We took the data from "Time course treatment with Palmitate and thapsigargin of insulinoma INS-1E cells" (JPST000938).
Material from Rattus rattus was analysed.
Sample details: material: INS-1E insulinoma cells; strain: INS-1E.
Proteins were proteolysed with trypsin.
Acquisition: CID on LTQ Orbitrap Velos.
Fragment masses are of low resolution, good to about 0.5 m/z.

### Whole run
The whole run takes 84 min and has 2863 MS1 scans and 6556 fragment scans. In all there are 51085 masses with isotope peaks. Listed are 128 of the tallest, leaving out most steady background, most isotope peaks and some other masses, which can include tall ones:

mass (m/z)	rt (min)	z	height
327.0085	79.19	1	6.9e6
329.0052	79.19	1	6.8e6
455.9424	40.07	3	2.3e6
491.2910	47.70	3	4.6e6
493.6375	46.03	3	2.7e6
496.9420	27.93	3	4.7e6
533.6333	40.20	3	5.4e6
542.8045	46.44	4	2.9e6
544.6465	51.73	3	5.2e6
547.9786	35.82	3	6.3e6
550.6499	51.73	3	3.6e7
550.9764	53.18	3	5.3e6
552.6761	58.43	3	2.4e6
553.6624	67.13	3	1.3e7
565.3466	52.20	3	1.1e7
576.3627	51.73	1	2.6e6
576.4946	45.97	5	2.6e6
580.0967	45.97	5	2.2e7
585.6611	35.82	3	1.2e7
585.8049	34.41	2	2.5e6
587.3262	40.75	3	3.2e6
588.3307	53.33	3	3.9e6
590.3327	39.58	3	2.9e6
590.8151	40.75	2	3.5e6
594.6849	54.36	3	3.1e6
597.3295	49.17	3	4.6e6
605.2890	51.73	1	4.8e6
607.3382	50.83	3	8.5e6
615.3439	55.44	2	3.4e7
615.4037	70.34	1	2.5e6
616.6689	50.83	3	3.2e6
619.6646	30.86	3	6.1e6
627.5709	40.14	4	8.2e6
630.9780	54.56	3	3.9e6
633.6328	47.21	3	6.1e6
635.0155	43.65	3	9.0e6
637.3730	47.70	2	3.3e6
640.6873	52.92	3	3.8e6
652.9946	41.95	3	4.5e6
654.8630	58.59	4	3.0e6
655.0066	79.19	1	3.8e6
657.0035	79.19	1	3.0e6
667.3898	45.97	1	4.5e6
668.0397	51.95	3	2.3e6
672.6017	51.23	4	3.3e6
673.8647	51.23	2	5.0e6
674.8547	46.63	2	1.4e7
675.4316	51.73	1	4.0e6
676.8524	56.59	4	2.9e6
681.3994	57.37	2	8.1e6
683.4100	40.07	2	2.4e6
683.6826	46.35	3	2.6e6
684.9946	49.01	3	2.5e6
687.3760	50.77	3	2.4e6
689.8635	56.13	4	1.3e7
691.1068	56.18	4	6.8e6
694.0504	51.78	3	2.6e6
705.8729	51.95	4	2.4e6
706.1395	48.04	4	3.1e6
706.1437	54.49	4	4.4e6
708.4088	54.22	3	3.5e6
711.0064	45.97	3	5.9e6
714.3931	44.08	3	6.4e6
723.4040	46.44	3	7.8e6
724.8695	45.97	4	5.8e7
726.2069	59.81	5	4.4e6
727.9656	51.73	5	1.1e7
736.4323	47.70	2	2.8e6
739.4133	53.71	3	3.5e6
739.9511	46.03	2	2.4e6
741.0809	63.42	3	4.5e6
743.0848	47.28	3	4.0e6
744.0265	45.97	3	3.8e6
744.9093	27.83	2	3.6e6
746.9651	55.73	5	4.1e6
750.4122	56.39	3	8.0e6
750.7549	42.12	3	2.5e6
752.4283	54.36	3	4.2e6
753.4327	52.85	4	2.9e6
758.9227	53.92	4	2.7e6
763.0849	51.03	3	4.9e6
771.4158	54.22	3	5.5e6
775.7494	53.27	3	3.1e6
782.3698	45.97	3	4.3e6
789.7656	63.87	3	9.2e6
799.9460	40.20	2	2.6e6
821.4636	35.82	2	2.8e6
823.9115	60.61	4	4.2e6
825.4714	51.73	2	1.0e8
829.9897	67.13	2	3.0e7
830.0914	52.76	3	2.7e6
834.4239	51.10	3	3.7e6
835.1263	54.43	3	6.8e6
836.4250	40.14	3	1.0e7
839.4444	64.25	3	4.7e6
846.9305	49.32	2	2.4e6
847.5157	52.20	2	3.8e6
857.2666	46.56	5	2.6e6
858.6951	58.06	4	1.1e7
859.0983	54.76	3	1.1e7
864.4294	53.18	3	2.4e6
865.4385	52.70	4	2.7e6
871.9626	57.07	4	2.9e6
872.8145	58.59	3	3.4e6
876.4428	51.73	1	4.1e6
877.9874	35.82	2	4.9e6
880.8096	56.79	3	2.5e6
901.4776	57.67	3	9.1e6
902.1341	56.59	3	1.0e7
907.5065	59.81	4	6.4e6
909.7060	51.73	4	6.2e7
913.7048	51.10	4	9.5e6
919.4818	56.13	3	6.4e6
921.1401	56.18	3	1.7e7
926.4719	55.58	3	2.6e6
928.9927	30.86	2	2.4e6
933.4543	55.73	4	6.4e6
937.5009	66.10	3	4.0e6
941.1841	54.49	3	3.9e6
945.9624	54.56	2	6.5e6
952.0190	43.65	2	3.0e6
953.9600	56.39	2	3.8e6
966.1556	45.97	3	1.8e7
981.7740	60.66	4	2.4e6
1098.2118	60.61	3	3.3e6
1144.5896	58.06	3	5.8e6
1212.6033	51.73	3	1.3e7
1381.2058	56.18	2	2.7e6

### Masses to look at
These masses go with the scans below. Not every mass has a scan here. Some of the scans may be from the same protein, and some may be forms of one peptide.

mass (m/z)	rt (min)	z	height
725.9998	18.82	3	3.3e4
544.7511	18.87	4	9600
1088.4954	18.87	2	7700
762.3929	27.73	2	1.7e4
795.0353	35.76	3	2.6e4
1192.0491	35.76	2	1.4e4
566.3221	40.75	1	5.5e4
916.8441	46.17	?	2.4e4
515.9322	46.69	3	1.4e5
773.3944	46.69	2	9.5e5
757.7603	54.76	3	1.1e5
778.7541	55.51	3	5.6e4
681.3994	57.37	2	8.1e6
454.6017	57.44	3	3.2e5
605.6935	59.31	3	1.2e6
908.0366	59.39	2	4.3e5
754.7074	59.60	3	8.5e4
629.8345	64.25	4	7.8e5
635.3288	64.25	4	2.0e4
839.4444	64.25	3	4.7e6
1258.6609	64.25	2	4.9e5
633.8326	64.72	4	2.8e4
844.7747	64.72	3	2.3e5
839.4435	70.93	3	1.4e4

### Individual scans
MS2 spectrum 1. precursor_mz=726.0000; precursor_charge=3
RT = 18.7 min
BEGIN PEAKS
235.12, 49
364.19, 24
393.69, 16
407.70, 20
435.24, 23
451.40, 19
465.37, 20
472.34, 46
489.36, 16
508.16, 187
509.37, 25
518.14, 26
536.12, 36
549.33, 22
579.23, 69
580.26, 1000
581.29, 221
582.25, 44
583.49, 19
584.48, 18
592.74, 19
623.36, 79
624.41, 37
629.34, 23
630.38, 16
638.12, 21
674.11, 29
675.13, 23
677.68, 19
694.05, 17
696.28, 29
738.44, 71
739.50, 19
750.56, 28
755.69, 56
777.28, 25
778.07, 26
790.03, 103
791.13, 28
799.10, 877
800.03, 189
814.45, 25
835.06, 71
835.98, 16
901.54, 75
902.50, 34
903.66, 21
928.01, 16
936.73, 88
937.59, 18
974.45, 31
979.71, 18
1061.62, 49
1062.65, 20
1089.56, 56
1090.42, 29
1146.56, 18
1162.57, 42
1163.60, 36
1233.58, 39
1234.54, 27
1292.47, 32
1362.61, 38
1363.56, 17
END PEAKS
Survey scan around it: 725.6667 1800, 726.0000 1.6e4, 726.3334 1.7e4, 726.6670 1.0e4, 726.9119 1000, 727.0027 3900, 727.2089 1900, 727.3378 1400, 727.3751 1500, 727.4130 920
Top hit: [+304.2054]-C[+57.0215]DPHEATC[+57.0215]YDDGK[+304.2054]
Confidence: very strong
Protein: Fibronectin (Fn1, P04937, Rattus norvegicus)
What each peak is: 472.34 b5++; 508.16 b6++ or y2+; 549.33 b7-H2O++; 580.26 b2+; 581.29 b2+ M+1; 623.36 y3+; 624.41 y3+ M+1; 629.34 b8-H2O++; 738.44 y4+; 739.50 y4+ M+1; 750.56 y10++; 777.28 b10++; 790.03 y11-H2O++; 799.10 y11++; 814.45 b4+; 835.06 b11++; 901.54 y5+; 902.50 y5+ M+1; 1061.62 y6+; 1062.65 y6+ M+1; 1162.57 y7+; 1163.60 y7+ M+1; 1233.58 y8+; 1234.54 y8+ M+1; 1362.61 y9+; 1363.56 y9+ M+1

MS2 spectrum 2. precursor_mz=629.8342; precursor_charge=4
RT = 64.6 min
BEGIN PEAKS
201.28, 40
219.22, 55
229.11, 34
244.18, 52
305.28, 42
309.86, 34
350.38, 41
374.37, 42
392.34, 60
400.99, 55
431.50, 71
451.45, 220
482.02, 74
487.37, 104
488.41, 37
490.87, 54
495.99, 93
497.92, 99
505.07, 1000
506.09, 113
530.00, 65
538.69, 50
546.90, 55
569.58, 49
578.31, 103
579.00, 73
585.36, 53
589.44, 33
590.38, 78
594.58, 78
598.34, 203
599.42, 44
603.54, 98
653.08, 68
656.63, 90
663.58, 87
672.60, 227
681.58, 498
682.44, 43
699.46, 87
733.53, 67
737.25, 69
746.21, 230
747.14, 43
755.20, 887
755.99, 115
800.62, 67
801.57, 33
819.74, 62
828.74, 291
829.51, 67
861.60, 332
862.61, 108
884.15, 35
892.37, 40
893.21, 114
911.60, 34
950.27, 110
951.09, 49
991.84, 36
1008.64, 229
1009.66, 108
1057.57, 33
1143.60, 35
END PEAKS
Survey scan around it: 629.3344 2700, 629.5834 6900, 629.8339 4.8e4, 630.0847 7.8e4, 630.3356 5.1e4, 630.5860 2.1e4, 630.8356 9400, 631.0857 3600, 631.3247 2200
Top hit: [+304.2054]-SLIDQFFGVEFETTM[+15.9949]K[+304.2054]
Confidence: very strong
Protein: Ubiquitin carboxyl-terminal hydrolase (Usp14, Q5U2N2, Rattus norvegicus)
What each peak is: 350.38 y3++; 392.34 b1+; 451.45 y1+; 487.37 b2-H2O+; 488.41 b2-H2O+ M+1; 505.07 b6++ or b2+; 590.38 a3+; 598.34 y2+; 599.42 y2+ M+1; 603.54 y7++; 653.08 y8++; 656.63 b9++; 672.60 y9-H2O++; 681.58 y9++; 699.46 y3+; 733.53 b4+; 746.21 y10-H2O++; 755.20 y10++; 800.62 y4+; 801.57 y4+ M+1; 828.74 y11++; 861.60 b5+; 862.61 b5+ M+1; 911.60 y5-H2O+; 950.27 y13++; 1008.64 b6+; 1009.66 b6+ M+1

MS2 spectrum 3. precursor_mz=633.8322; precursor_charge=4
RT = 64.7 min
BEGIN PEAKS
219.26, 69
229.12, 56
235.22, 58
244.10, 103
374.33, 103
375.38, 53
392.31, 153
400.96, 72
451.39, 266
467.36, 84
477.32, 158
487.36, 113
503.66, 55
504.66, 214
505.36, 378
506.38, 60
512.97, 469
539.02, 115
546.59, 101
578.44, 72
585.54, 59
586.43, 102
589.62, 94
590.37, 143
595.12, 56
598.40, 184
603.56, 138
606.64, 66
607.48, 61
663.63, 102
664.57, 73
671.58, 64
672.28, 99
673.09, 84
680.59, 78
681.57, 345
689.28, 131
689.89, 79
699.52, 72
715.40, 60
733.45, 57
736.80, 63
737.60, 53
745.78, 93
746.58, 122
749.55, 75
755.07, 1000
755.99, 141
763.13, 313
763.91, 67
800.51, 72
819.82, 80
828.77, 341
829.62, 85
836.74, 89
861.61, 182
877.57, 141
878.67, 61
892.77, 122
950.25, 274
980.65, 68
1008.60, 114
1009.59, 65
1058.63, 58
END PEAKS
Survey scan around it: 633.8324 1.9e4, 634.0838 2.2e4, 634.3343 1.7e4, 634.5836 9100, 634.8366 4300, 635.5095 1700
Compared with scan 2, this peptide measures about 15.99 Da heavier. Recurring here: scan 2's b1+, b4+, b5+, b6+ and y1+. Shifted by that mass, divided by the ion's charge: that scan's y9++ to 689.28, y10++ to 763.13, y11++ to 836.74.
Top hit: [+304.2054]-SLIDQFFGVEFETTM[+31.9898]K[+304.2054]
Confidence: strong
Protein: Ubiquitin carboxyl-terminal hydrolase (Usp14, Q5U2N2, Rattus norvegicus)
What each peak is: 392.31 b1+; 451.39 y1+; 477.32 a2+; 487.36 b2-H2O+; 505.36 b2+; 506.38 b2+ M+1; 689.28 y9++; 733.45 b4+; 763.13 y10++; 836.74 y11++; 861.61 b5+; 980.65 a6+; 1008.60 b6+; 1009.59 b6+ M+1

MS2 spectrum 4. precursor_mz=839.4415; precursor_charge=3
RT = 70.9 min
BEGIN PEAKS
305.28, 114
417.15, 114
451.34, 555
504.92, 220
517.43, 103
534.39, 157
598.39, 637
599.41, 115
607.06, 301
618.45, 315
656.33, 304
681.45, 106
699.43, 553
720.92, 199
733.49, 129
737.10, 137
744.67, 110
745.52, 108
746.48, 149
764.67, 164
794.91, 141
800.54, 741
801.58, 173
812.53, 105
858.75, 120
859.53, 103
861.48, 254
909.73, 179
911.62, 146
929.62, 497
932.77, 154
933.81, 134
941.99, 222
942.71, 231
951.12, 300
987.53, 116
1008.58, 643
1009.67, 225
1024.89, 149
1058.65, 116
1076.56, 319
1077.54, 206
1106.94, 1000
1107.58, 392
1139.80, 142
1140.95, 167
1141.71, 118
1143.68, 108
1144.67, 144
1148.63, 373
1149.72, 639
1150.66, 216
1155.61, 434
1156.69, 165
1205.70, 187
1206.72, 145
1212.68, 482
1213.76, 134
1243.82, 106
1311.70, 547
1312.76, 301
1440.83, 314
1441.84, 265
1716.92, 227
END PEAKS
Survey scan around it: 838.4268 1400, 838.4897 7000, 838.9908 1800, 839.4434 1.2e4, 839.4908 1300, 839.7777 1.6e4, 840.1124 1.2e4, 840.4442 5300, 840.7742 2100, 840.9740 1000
The same neutral mass as scan 2, in a different charge state, but 6 min later. The peaks in common include scan 2's b4+, b5+, b6+, b9++, y1+, y2+, y3+ and y4+.
Top hit: [+304.2054]-SLIDQFFGVEFETTM[+15.9949]K[+304.2054]
Confidence: very strong
Protein: Ubiquitin carboxyl-terminal hydrolase (Usp14, Q5U2N2, Rattus norvegicus)
What each peak is: 451.34 y1+; 504.92 b6++; 598.39 y2+; 599.41 y2+ M+1; 607.06 b8++; 618.45 b3+; 656.33 b9++; 681.45 y9++ or y3-H2O+; 699.43 y3+; 720.92 b10++; 733.49 b4+; 794.91 b11++; 800.54 y4+; 801.58 y4+ M+1; 861.48 b5+; 909.73 b13++; 929.62 y5+; 951.12 b14-H2O++; 1008.58 b6+; 1009.67 b6+ M+1; 1058.65 y6-H2O+; 1076.56 y6+; 1077.54 y6+ M+1; 1155.61 b7+; 1156.69 b7+ M+1; 1205.70 y7+; 1206.72 y7+ M+1; 1212.68 b8+; 1213.76 b8+ M+1; 1311.70 b9+; 1312.76 b9+ M+1; 1440.83 b10+; 1441.84 b10+ M+1; 1716.92 b12+

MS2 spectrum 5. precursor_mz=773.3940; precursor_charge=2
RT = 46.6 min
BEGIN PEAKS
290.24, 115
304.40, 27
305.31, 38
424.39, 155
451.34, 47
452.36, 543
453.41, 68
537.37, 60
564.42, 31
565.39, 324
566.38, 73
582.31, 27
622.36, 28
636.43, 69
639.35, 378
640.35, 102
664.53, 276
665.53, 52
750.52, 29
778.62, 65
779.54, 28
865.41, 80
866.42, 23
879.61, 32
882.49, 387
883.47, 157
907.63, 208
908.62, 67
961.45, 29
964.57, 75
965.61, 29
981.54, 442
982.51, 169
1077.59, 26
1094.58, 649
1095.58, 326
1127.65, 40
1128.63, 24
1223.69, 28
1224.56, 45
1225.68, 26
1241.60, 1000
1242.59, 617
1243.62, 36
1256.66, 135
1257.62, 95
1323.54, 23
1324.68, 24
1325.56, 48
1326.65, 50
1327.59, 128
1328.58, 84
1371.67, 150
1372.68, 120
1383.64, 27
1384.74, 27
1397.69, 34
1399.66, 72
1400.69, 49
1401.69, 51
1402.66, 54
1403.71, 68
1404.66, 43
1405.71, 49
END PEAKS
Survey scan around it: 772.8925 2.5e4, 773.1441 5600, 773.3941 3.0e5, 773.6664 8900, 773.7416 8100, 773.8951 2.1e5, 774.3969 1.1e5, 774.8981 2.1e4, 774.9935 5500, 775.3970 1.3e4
Top hit: [+304.2054]-FLVNEGYEDR
Confidence: very strong
Protein: N-acetyltaurine hydrolase (Pter, Q63530, Rattus norvegicus)
What each peak is: 290.24 y2+; 424.39 a1+; 452.36 b1+; 453.41 b1+ M+1; 537.37 a2+; 565.39 b2+; 566.38 b2+ M+1; 582.31 y4+; 622.36 y5-NH3+; 636.43 a3+; 639.35 y5+; 640.35 y5+ M+1; 664.53 b3+; 665.53 b3+ M+1; 778.62 b4+; 779.54 b4+ M+1; 865.41 y7-NH3+; 866.42 y7-NH3+ M+1; 879.61 a5+; 882.49 y7+; 883.47 y7+ M+1; 907.63 b5+; 908.62 b5+ M+1; 964.57 b6+; 965.61 b6+ M+1; 981.54 y8+; 982.51 y8+ M+1; 1077.59 y9-NH3+; 1094.58 y9+; 1095.58 y9+ M+1; 1127.65 b7+; 1128.63 b7+ M+1; 1256.66 b8+; 1257.62 b8+ M+1; 1371.67 b9+; 1372.68 b9+ M+1

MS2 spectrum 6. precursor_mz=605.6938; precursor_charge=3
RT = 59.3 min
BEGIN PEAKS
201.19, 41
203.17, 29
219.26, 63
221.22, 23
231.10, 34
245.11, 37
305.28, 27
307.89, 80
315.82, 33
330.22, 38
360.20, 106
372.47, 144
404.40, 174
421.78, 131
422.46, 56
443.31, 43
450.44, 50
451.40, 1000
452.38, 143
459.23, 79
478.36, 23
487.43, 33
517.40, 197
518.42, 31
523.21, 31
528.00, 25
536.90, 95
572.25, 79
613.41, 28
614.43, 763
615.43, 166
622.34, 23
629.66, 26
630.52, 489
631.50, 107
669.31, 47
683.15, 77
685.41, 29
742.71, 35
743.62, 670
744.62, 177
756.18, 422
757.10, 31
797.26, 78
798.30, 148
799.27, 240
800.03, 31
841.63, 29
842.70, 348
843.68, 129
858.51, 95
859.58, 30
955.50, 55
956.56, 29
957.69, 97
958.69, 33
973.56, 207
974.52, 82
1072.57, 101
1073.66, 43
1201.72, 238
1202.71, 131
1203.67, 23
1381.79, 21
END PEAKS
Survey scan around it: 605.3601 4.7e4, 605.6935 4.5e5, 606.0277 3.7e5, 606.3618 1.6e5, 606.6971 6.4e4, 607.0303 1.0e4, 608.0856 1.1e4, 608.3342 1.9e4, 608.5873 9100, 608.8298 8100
Top hit: [+304.2054]-VLLLVDDEYK[+304.2054]
Confidence: very strong
Protein: ER membrane protein complex subunit 1 (Emc1, A0A8I5ZYA8, Rattus norvegicus)
What each peak is: 307.89 y2++; 372.47 y3++ or b4++; 404.40 b1+; 421.78 b5++; 451.40 y1+; 452.38 y1+ M+1; 478.36 y5-H2O++; 487.43 y5++; 517.40 b2+; 518.42 b2+ M+1; 536.90 y6++ or b7++; 614.43 y2+; 615.43 y2+ M+1; 630.52 b3+; 631.50 b3+ M+1; 683.15 b9++; 743.62 b4+; 744.62 b4+ M+1; 842.70 b5+; 843.68 b5+ M+1; 858.51 y4+; 859.58 y4+ M+1; 955.50 y5-H2O+; 957.69 b6+; 958.69 b6+ M+1; 973.56 y5+; 974.52 y5+ M+1; 1072.57 y6+; 1073.66 y6+ M+1; 1201.72 b8+; 1202.71 b8+ M+1

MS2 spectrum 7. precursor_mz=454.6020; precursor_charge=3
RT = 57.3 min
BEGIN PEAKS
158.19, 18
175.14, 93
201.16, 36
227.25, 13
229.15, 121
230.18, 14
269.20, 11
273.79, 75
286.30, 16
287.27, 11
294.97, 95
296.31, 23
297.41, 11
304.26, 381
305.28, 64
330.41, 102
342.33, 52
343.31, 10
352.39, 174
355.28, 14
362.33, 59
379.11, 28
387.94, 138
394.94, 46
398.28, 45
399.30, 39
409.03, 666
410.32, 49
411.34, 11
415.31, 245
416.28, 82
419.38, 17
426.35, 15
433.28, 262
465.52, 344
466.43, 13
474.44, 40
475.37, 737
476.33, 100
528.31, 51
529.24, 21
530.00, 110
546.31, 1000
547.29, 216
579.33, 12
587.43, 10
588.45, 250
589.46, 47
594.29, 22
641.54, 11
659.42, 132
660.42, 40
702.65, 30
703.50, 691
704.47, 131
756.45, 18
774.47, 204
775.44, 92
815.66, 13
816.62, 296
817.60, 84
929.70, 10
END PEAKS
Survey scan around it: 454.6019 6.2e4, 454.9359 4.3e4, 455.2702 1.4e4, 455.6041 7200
Top hit: [+304.2054]-GIIDLIEER
Confidence: very strong
Protein: Elongation factor G, mitochondrial (Gfm1, Q07803, Rattus norvegicus)
What each peak is: 175.14 y1+; 273.79 y4++; 294.97 b3++; 304.26 y2+; 330.41 y5++; 352.39 b4++; 362.33 b1+; 387.94 y6++; 409.03 b5++; 415.31 y3-H2O+; 433.28 y3+; 465.52 b6++; 475.37 b2+; 476.33 b2+ M+1; 528.31 y4-H2O+; 529.24 y4-H2O+ M+1; 530.00 b7++; 546.31 y4+; 547.29 y4+ M+1; 588.45 b3+; 589.46 b3+ M+1; 659.42 y5+; 660.42 y5+ M+1; 703.50 b4+; 704.47 b4+ M+1; 774.47 y6+; 775.44 y6+ M+1; 816.62 b5+; 817.60 b5+ M+1; 929.70 b6+

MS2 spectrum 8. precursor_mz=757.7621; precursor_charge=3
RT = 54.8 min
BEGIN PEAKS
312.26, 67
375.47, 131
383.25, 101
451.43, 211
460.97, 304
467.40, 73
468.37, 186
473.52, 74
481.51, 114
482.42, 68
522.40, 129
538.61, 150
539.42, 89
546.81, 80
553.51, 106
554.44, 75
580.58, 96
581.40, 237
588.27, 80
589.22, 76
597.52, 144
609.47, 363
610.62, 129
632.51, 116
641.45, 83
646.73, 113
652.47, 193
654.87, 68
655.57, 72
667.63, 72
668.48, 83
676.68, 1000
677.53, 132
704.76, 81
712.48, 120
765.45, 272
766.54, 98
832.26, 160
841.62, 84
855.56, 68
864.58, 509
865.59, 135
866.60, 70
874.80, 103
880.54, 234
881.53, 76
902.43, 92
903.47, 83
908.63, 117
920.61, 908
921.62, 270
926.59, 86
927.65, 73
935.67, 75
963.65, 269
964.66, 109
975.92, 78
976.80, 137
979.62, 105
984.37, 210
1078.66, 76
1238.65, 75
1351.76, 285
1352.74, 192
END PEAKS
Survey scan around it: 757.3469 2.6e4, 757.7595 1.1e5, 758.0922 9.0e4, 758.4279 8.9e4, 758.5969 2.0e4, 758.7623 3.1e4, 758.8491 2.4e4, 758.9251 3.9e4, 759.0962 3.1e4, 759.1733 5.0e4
Top hit: no reliable match

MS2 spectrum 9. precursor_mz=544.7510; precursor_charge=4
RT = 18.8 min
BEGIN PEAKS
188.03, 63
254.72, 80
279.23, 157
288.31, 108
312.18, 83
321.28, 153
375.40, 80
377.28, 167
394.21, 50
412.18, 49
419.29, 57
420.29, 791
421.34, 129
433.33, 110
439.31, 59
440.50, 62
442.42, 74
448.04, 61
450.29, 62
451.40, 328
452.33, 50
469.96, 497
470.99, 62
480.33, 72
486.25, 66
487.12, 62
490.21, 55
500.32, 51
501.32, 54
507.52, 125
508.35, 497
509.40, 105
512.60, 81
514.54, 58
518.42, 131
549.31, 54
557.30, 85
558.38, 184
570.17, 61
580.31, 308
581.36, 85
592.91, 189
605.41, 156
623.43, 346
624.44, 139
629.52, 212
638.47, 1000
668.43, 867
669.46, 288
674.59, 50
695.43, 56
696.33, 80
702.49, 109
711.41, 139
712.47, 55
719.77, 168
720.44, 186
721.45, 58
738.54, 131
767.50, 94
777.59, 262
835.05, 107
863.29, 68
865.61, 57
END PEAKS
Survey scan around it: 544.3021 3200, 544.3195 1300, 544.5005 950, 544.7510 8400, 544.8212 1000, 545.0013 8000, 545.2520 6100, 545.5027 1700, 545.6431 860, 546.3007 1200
The same neutral mass as scan 1, in a different charge state and at about the same time. Recurring here: that scan's b2+, b10++, b11++, y3+ and y4+.
Top hit: [+304.2054]-C[+57.0215]DPHEATC[+57.0215]YDDGK[+304.2054]
Confidence: very strong
Protein: Fibronectin (Fn1, P04937, Rattus norvegicus)
What each peak is: 254.72 y2++; 433.33 y1-H2O+; 451.40 y1+; 452.33 y1+ M+1; 508.35 y2+; 509.40 y2+ M+1; 549.31 b7-H2O++; 558.38 b7++; 580.31 b2+; 581.36 b2+ M+1; 605.41 y3-H2O+; 623.43 y3+; 624.44 y3+ M+1; 629.52 b8-H2O++; 638.47 b8++; 719.77 b9++; 738.54 y4+; 777.59 b10++; 835.05 b11++

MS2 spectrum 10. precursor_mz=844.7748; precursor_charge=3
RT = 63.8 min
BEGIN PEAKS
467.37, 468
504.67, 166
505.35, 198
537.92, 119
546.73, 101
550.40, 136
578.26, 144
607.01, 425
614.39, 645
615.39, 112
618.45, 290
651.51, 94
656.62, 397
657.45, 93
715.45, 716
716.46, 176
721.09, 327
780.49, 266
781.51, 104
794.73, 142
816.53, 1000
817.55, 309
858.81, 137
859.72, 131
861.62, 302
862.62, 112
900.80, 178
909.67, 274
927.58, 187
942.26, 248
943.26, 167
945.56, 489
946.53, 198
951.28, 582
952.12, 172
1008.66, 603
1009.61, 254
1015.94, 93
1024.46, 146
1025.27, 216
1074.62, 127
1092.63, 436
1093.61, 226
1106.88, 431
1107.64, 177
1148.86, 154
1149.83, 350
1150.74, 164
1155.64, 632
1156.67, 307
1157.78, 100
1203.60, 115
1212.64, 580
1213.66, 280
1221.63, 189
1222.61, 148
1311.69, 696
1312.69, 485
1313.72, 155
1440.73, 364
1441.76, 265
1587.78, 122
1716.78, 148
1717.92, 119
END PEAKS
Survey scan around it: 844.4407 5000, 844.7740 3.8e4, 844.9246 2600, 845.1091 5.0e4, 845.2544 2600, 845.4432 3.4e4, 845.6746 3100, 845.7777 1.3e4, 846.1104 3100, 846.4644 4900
Same neutral mass as scan 3, in a different charge state. The peaks in common include scan 3's b2+, b5+ and b6+.
Top hit: [+304.2054]-SLIDQFFGVEFETTM[+31.9898]K[+304.2054]
Confidence: strong
Protein: Ubiquitin carboxyl-terminal hydrolase (Usp14, Q5U2N2, Rattus norvegicus)
What each peak is: 505.35 b2+; 546.73 y6++; 607.01 b8++; 614.39 y2+; 615.39 y2+ M+1; 618.45 b3+; 656.62 b9++; 715.45 y3+; 716.46 y3+ M+1; 721.09 b10++; 794.73 b11++; 816.53 y4+; 817.55 y4+ M+1; 861.62 b5+; 862.62 b5+ M+1; 900.80 y12++ or b13-H2O++; 909.67 b13++; 927.58 y5-H2O+; 945.56 y5+; 946.53 y5+ M+1; 951.28 b14-H2O++; 1008.66 b6+; 1009.61 b6+ M+1; 1074.62 y6-H2O+; 1092.63 y6+; 1093.61 y6+ M+1; 1155.64 b7+; 1156.67 b7+ M+1; 1203.60 y7-H2O+; 1212.64 b8+; 1213.66 b8+ M+1; 1221.63 y7+; 1222.61 y7+ M+1; 1311.69 b9+; 1312.69 b9+ M+1; 1440.73 b10+; 1441.76 b10+ M+1; 1587.78 b11+; 1716.78 b12+; 1717.92 b12+ M+1

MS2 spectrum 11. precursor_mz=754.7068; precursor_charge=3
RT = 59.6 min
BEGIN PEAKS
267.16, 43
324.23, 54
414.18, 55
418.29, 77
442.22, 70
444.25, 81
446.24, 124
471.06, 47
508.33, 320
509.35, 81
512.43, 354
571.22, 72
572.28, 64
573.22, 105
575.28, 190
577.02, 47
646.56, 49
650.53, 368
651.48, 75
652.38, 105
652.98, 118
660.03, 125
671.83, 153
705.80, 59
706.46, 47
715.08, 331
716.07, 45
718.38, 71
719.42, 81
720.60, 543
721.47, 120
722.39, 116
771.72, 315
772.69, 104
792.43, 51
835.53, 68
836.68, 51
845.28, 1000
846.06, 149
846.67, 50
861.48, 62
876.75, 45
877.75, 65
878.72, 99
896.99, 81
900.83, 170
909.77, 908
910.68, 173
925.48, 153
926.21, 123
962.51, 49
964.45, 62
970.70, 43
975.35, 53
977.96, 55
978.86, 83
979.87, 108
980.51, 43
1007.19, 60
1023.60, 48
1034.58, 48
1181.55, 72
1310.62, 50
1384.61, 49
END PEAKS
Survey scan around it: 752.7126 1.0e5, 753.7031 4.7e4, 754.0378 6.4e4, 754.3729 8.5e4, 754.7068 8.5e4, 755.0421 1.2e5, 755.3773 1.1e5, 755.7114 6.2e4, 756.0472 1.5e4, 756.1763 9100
Top hit: no peptide assigned

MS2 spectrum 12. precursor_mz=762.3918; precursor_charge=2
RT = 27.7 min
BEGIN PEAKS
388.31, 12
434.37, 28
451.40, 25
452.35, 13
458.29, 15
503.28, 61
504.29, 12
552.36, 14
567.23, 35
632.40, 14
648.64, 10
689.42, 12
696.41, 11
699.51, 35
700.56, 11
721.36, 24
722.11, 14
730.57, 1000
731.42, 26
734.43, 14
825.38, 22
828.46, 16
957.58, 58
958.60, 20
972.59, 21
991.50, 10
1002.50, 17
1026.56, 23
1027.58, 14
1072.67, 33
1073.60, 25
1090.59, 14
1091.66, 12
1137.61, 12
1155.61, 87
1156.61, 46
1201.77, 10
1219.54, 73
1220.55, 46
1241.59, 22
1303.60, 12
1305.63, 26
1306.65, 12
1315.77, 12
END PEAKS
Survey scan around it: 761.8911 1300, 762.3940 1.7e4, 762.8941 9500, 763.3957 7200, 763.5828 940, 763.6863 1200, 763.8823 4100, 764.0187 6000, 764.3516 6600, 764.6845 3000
Top hit: [+304.2054]-M[+15.9949]DEEFTK[+304.2054]
Confidence: strong
Protein: Eukaryotic translation initiation factor 3 subunit C (Eif3c, B5DFC8, Rattus norvegicus)
What each peak is: 434.37 y1-NH3+; 451.40 y1+; 567.23 b2+; 699.51 y3+; 700.56 y3+ M+1; 825.38 b4+; 957.58 y5+; 958.60 y5+ M+1; 972.59 b5+; 1072.67 y6+

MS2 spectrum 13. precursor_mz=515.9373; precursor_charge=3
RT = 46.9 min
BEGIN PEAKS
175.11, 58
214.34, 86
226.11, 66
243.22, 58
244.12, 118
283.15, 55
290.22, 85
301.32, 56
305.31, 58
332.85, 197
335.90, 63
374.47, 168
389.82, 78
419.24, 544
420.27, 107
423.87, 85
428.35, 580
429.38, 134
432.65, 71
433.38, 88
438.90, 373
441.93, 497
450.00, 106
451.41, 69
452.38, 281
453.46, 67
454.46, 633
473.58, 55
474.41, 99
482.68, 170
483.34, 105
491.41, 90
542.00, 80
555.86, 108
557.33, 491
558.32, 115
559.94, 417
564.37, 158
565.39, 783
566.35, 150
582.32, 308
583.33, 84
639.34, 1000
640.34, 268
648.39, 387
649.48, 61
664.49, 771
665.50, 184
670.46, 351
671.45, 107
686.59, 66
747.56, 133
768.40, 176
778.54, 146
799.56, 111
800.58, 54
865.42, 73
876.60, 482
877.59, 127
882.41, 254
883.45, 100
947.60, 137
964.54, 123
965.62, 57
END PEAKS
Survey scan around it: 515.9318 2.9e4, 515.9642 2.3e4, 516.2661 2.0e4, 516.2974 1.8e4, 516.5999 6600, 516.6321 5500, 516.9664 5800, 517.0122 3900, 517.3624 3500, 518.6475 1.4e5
Same neutral mass as scan 5, in a different charge state and at about the same time. Shared peaks include that scan's b2+, b3+, b4+, b6+, y2+, y4+, y5+ and y7+.
Top hit: [+304.2054]-FLVNEGYEDR
Confidence: strong
Protein: N-acetyltaurine hydrolase (Pter, Q63530, Rattus norvegicus)
What each peak is: 175.11 y1+; 290.22 y2+; 389.82 b4++; 419.24 y3+; 420.27 y3+ M+1; 441.93 y7++; 452.38 b1+; 453.46 b1+ M+1; 454.46 b5++; 491.41 y8++; 564.37 b7++ or y4-H2O+; 565.39 b2+; 566.35 b2+ M+1; 582.32 y4+; 583.33 y4+ M+1; 639.34 y5+; 640.34 y5+ M+1; 664.49 b3+; 665.50 b3+ M+1; 686.59 b9++; 768.40 y6+; 778.54 b4+; 865.42 y7-NH3+; 882.41 y7+; 883.45 y7+ M+1; 947.60 b6-NH3+; 964.54 b6+; 965.62 b6+ M+1

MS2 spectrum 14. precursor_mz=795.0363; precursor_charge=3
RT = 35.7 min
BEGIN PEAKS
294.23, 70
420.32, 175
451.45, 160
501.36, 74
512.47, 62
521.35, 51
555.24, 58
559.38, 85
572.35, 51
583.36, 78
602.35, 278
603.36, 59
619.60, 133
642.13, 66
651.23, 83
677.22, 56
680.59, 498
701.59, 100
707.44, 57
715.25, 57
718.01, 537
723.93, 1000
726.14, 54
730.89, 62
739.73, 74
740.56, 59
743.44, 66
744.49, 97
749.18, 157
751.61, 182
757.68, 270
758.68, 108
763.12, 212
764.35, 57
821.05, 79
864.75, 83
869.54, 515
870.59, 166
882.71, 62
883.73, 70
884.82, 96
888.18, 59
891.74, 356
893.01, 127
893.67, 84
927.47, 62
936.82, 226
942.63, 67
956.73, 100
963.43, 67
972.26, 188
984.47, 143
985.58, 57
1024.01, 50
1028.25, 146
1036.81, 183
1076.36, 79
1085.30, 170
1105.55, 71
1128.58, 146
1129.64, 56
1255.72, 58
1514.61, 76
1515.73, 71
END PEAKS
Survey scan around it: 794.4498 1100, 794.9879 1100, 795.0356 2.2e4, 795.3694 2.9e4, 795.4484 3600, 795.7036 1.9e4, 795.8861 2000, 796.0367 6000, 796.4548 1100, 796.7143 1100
Top hit: [+42.0106]-ATPEASGSGRNGQGSDPAVTYYR
Confidence: very strong
Protein: Cytochrome b5 type B (Cyb5b, P04166, Rattus norvegicus)
What each peak is: 294.23 b3-H2O+; 501.36 y3+; 602.35 y4+; 603.36 y4+ M+1; 701.59 y5+; 723.93 y21+++; 743.44 b8+; 757.68 y22+++ or b16++; 821.05 y15++; 864.75 y16++; 869.54 y7+; 870.59 y7+ M+1; 891.74 b19++; 893.01 y17++; 927.47 y18-H2O++; 936.82 y18++; 972.26 y19++; 984.47 y8+; 985.58 y8+ M+1; 1036.81 y20++; 1085.30 y21++; 1128.58 y10+; 1129.64 y10+ M+1; 1255.72 b13+; 1514.61 b16+; 1515.73 b16+ M+1

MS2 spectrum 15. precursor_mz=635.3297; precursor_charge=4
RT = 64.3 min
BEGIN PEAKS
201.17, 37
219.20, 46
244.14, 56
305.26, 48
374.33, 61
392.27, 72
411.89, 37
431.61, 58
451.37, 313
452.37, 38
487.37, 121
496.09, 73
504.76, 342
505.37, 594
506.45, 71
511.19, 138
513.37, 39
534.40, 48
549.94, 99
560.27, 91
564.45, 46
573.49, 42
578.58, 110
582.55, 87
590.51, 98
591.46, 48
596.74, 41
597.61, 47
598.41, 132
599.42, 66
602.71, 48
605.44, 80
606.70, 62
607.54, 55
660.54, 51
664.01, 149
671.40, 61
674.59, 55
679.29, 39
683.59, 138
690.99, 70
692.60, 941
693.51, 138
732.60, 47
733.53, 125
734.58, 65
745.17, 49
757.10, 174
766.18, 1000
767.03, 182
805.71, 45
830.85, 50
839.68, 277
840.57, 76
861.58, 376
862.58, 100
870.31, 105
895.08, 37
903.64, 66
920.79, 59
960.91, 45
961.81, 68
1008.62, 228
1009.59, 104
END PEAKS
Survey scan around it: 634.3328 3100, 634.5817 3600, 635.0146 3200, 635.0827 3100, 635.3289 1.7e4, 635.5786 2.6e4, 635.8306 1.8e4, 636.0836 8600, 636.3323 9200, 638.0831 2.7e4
Top hit: no confident match

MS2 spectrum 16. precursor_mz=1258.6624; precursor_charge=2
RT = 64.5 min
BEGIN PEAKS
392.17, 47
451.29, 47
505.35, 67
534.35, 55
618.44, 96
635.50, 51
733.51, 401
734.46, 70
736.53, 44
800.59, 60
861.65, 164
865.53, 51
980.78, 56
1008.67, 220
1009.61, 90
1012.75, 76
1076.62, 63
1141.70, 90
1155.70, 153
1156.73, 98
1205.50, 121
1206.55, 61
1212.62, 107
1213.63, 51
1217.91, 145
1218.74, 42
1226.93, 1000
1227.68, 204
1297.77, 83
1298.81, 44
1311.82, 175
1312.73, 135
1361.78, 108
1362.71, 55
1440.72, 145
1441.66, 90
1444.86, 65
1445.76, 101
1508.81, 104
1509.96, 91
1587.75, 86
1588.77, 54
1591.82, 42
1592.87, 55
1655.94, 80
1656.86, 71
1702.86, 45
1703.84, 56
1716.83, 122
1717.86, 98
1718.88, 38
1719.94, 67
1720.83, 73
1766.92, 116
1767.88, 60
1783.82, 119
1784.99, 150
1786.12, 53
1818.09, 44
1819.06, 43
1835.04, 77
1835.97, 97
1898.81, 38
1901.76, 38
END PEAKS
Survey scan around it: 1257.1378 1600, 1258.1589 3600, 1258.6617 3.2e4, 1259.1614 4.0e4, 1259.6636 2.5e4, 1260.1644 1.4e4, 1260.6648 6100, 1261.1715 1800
Same neutral mass as scan 2, in a different charge state and at about the same time. The peaks in common include that scan's b1+, b4+, b5+, b6+, y1+ and y4+.
Top hit: [+304.2054]-SLIDQFFGVEFETTM[+15.9949]K[+304.2054]
Confidence: very strong
Protein: Ubiquitin carboxyl-terminal hydrolase (Usp14, Q5U2N2, Rattus norvegicus)
What each peak is: 392.17 b1+; 451.29 y1+; 505.35 b2+; 618.44 b3+; 733.51 b4+; 734.46 b4+ M+1; 800.59 y4+; 861.65 b5+; 980.78 a6+; 1008.67 b6+; 1009.61 b6+ M+1; 1076.62 y6+; 1155.70 b7+; 1156.73 b7+ M+1; 1205.50 y7+; 1206.55 y7+ M+1; 1212.62 b8+; 1213.63 b8+ M+1; 1311.82 b9+; 1312.73 b9+ M+1; 1361.78 y9+; 1362.71 y9+ M+1; 1440.72 b10+; 1441.66 b10+ M+1; 1508.81 y10+; 1509.96 y10+ M+1; 1587.75 b11+; 1588.77 b11+ M+1; 1655.94 y11+; 1656.86 y11+ M+1; 1716.83 b12+; 1717.86 b12+ M+1; 1766.92 y12-NH3+; 1767.88 y12-NH3+ M+1; 1783.82 y12+; 1784.99 y12+ M+1; 1818.09 b13+; 1819.06 b13+ M+1; 1898.81 y13+

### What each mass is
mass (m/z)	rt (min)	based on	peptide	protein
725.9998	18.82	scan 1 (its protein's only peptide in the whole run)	[+304.2054]-C[+57.0215]DPHEATC[+57.0215]YDDGK[+304.2054]	Fn1 (rests on one peptide)
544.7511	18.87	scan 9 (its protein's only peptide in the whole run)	[+304.2054]-C[+57.0215]DPHEATC[+57.0215]YDDGK[+304.2054]	Fn1 (rests on one peptide)
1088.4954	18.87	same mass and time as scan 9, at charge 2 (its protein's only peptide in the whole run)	[+304.2054]-C[+57.0215]DPHEATC[+57.0215]YDDGK[+304.2054]	Fn1 (rests on one peptide)
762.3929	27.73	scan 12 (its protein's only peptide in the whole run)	[+304.2054]-M[+15.9949]DEEFTK[+304.2054]	Eif3c (rests on one peptide)
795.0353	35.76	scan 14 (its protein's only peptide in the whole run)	[+42.0106]-ATPEASGSGRNGQGSDPAVTYYR	Cyb5b (rests on one peptide)
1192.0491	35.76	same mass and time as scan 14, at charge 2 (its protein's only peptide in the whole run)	[+42.0106]-ATPEASGSGRNGQGSDPAVTYYR	Cyb5b (rests on one peptide)
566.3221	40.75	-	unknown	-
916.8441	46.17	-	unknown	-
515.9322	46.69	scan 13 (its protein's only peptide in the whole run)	[+304.2054]-FLVNEGYEDR	Pter (rests on one peptide)
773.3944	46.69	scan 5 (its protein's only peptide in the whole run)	[+304.2054]-FLVNEGYEDR	Pter (rests on one peptide)
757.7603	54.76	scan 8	unknown	-
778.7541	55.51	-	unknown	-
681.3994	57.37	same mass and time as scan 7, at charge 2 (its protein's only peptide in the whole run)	[+304.2054]-GIIDLIEER	Gfm1 (rests on one peptide)
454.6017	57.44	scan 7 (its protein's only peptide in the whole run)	[+304.2054]-GIIDLIEER	Gfm1 (rests on one peptide)
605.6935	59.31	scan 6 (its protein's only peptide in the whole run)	[+304.2054]-VLLLVDDEYK[+304.2054]	Emc1 (rests on one peptide)
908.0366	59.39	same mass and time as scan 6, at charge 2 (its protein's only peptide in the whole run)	[+304.2054]-VLLLVDDEYK[+304.2054]	Emc1 (rests on one peptide)
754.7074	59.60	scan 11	unknown	-
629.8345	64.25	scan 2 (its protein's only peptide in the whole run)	[+304.2054]-SLIDQFFGVEFETTM[+15.9949]K[+304.2054]	Usp14 (rests on one peptide)
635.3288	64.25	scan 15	unknown	-
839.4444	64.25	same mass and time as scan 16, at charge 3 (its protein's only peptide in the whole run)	[+304.2054]-SLIDQFFGVEFETTM[+15.9949]K[+304.2054]	Usp14 (rests on one peptide)
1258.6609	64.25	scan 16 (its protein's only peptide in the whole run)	[+304.2054]-SLIDQFFGVEFETTM[+15.9949]K[+304.2054]	Usp14 (rests on one peptide)
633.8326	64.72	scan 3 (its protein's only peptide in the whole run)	[+304.2054]-SLIDQFFGVEFETTM[+31.9898]K[+304.2054]	Usp14 (rests on one peptide)
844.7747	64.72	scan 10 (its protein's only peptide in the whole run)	[+304.2054]-SLIDQFFGVEFETTM[+31.9898]K[+304.2054]	Usp14 (rests on one peptide)
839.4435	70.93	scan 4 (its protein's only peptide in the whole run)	[+304.2054]-SLIDQFFGVEFETTM[+15.9949]K[+304.2054]	Usp14 (rests on one peptide)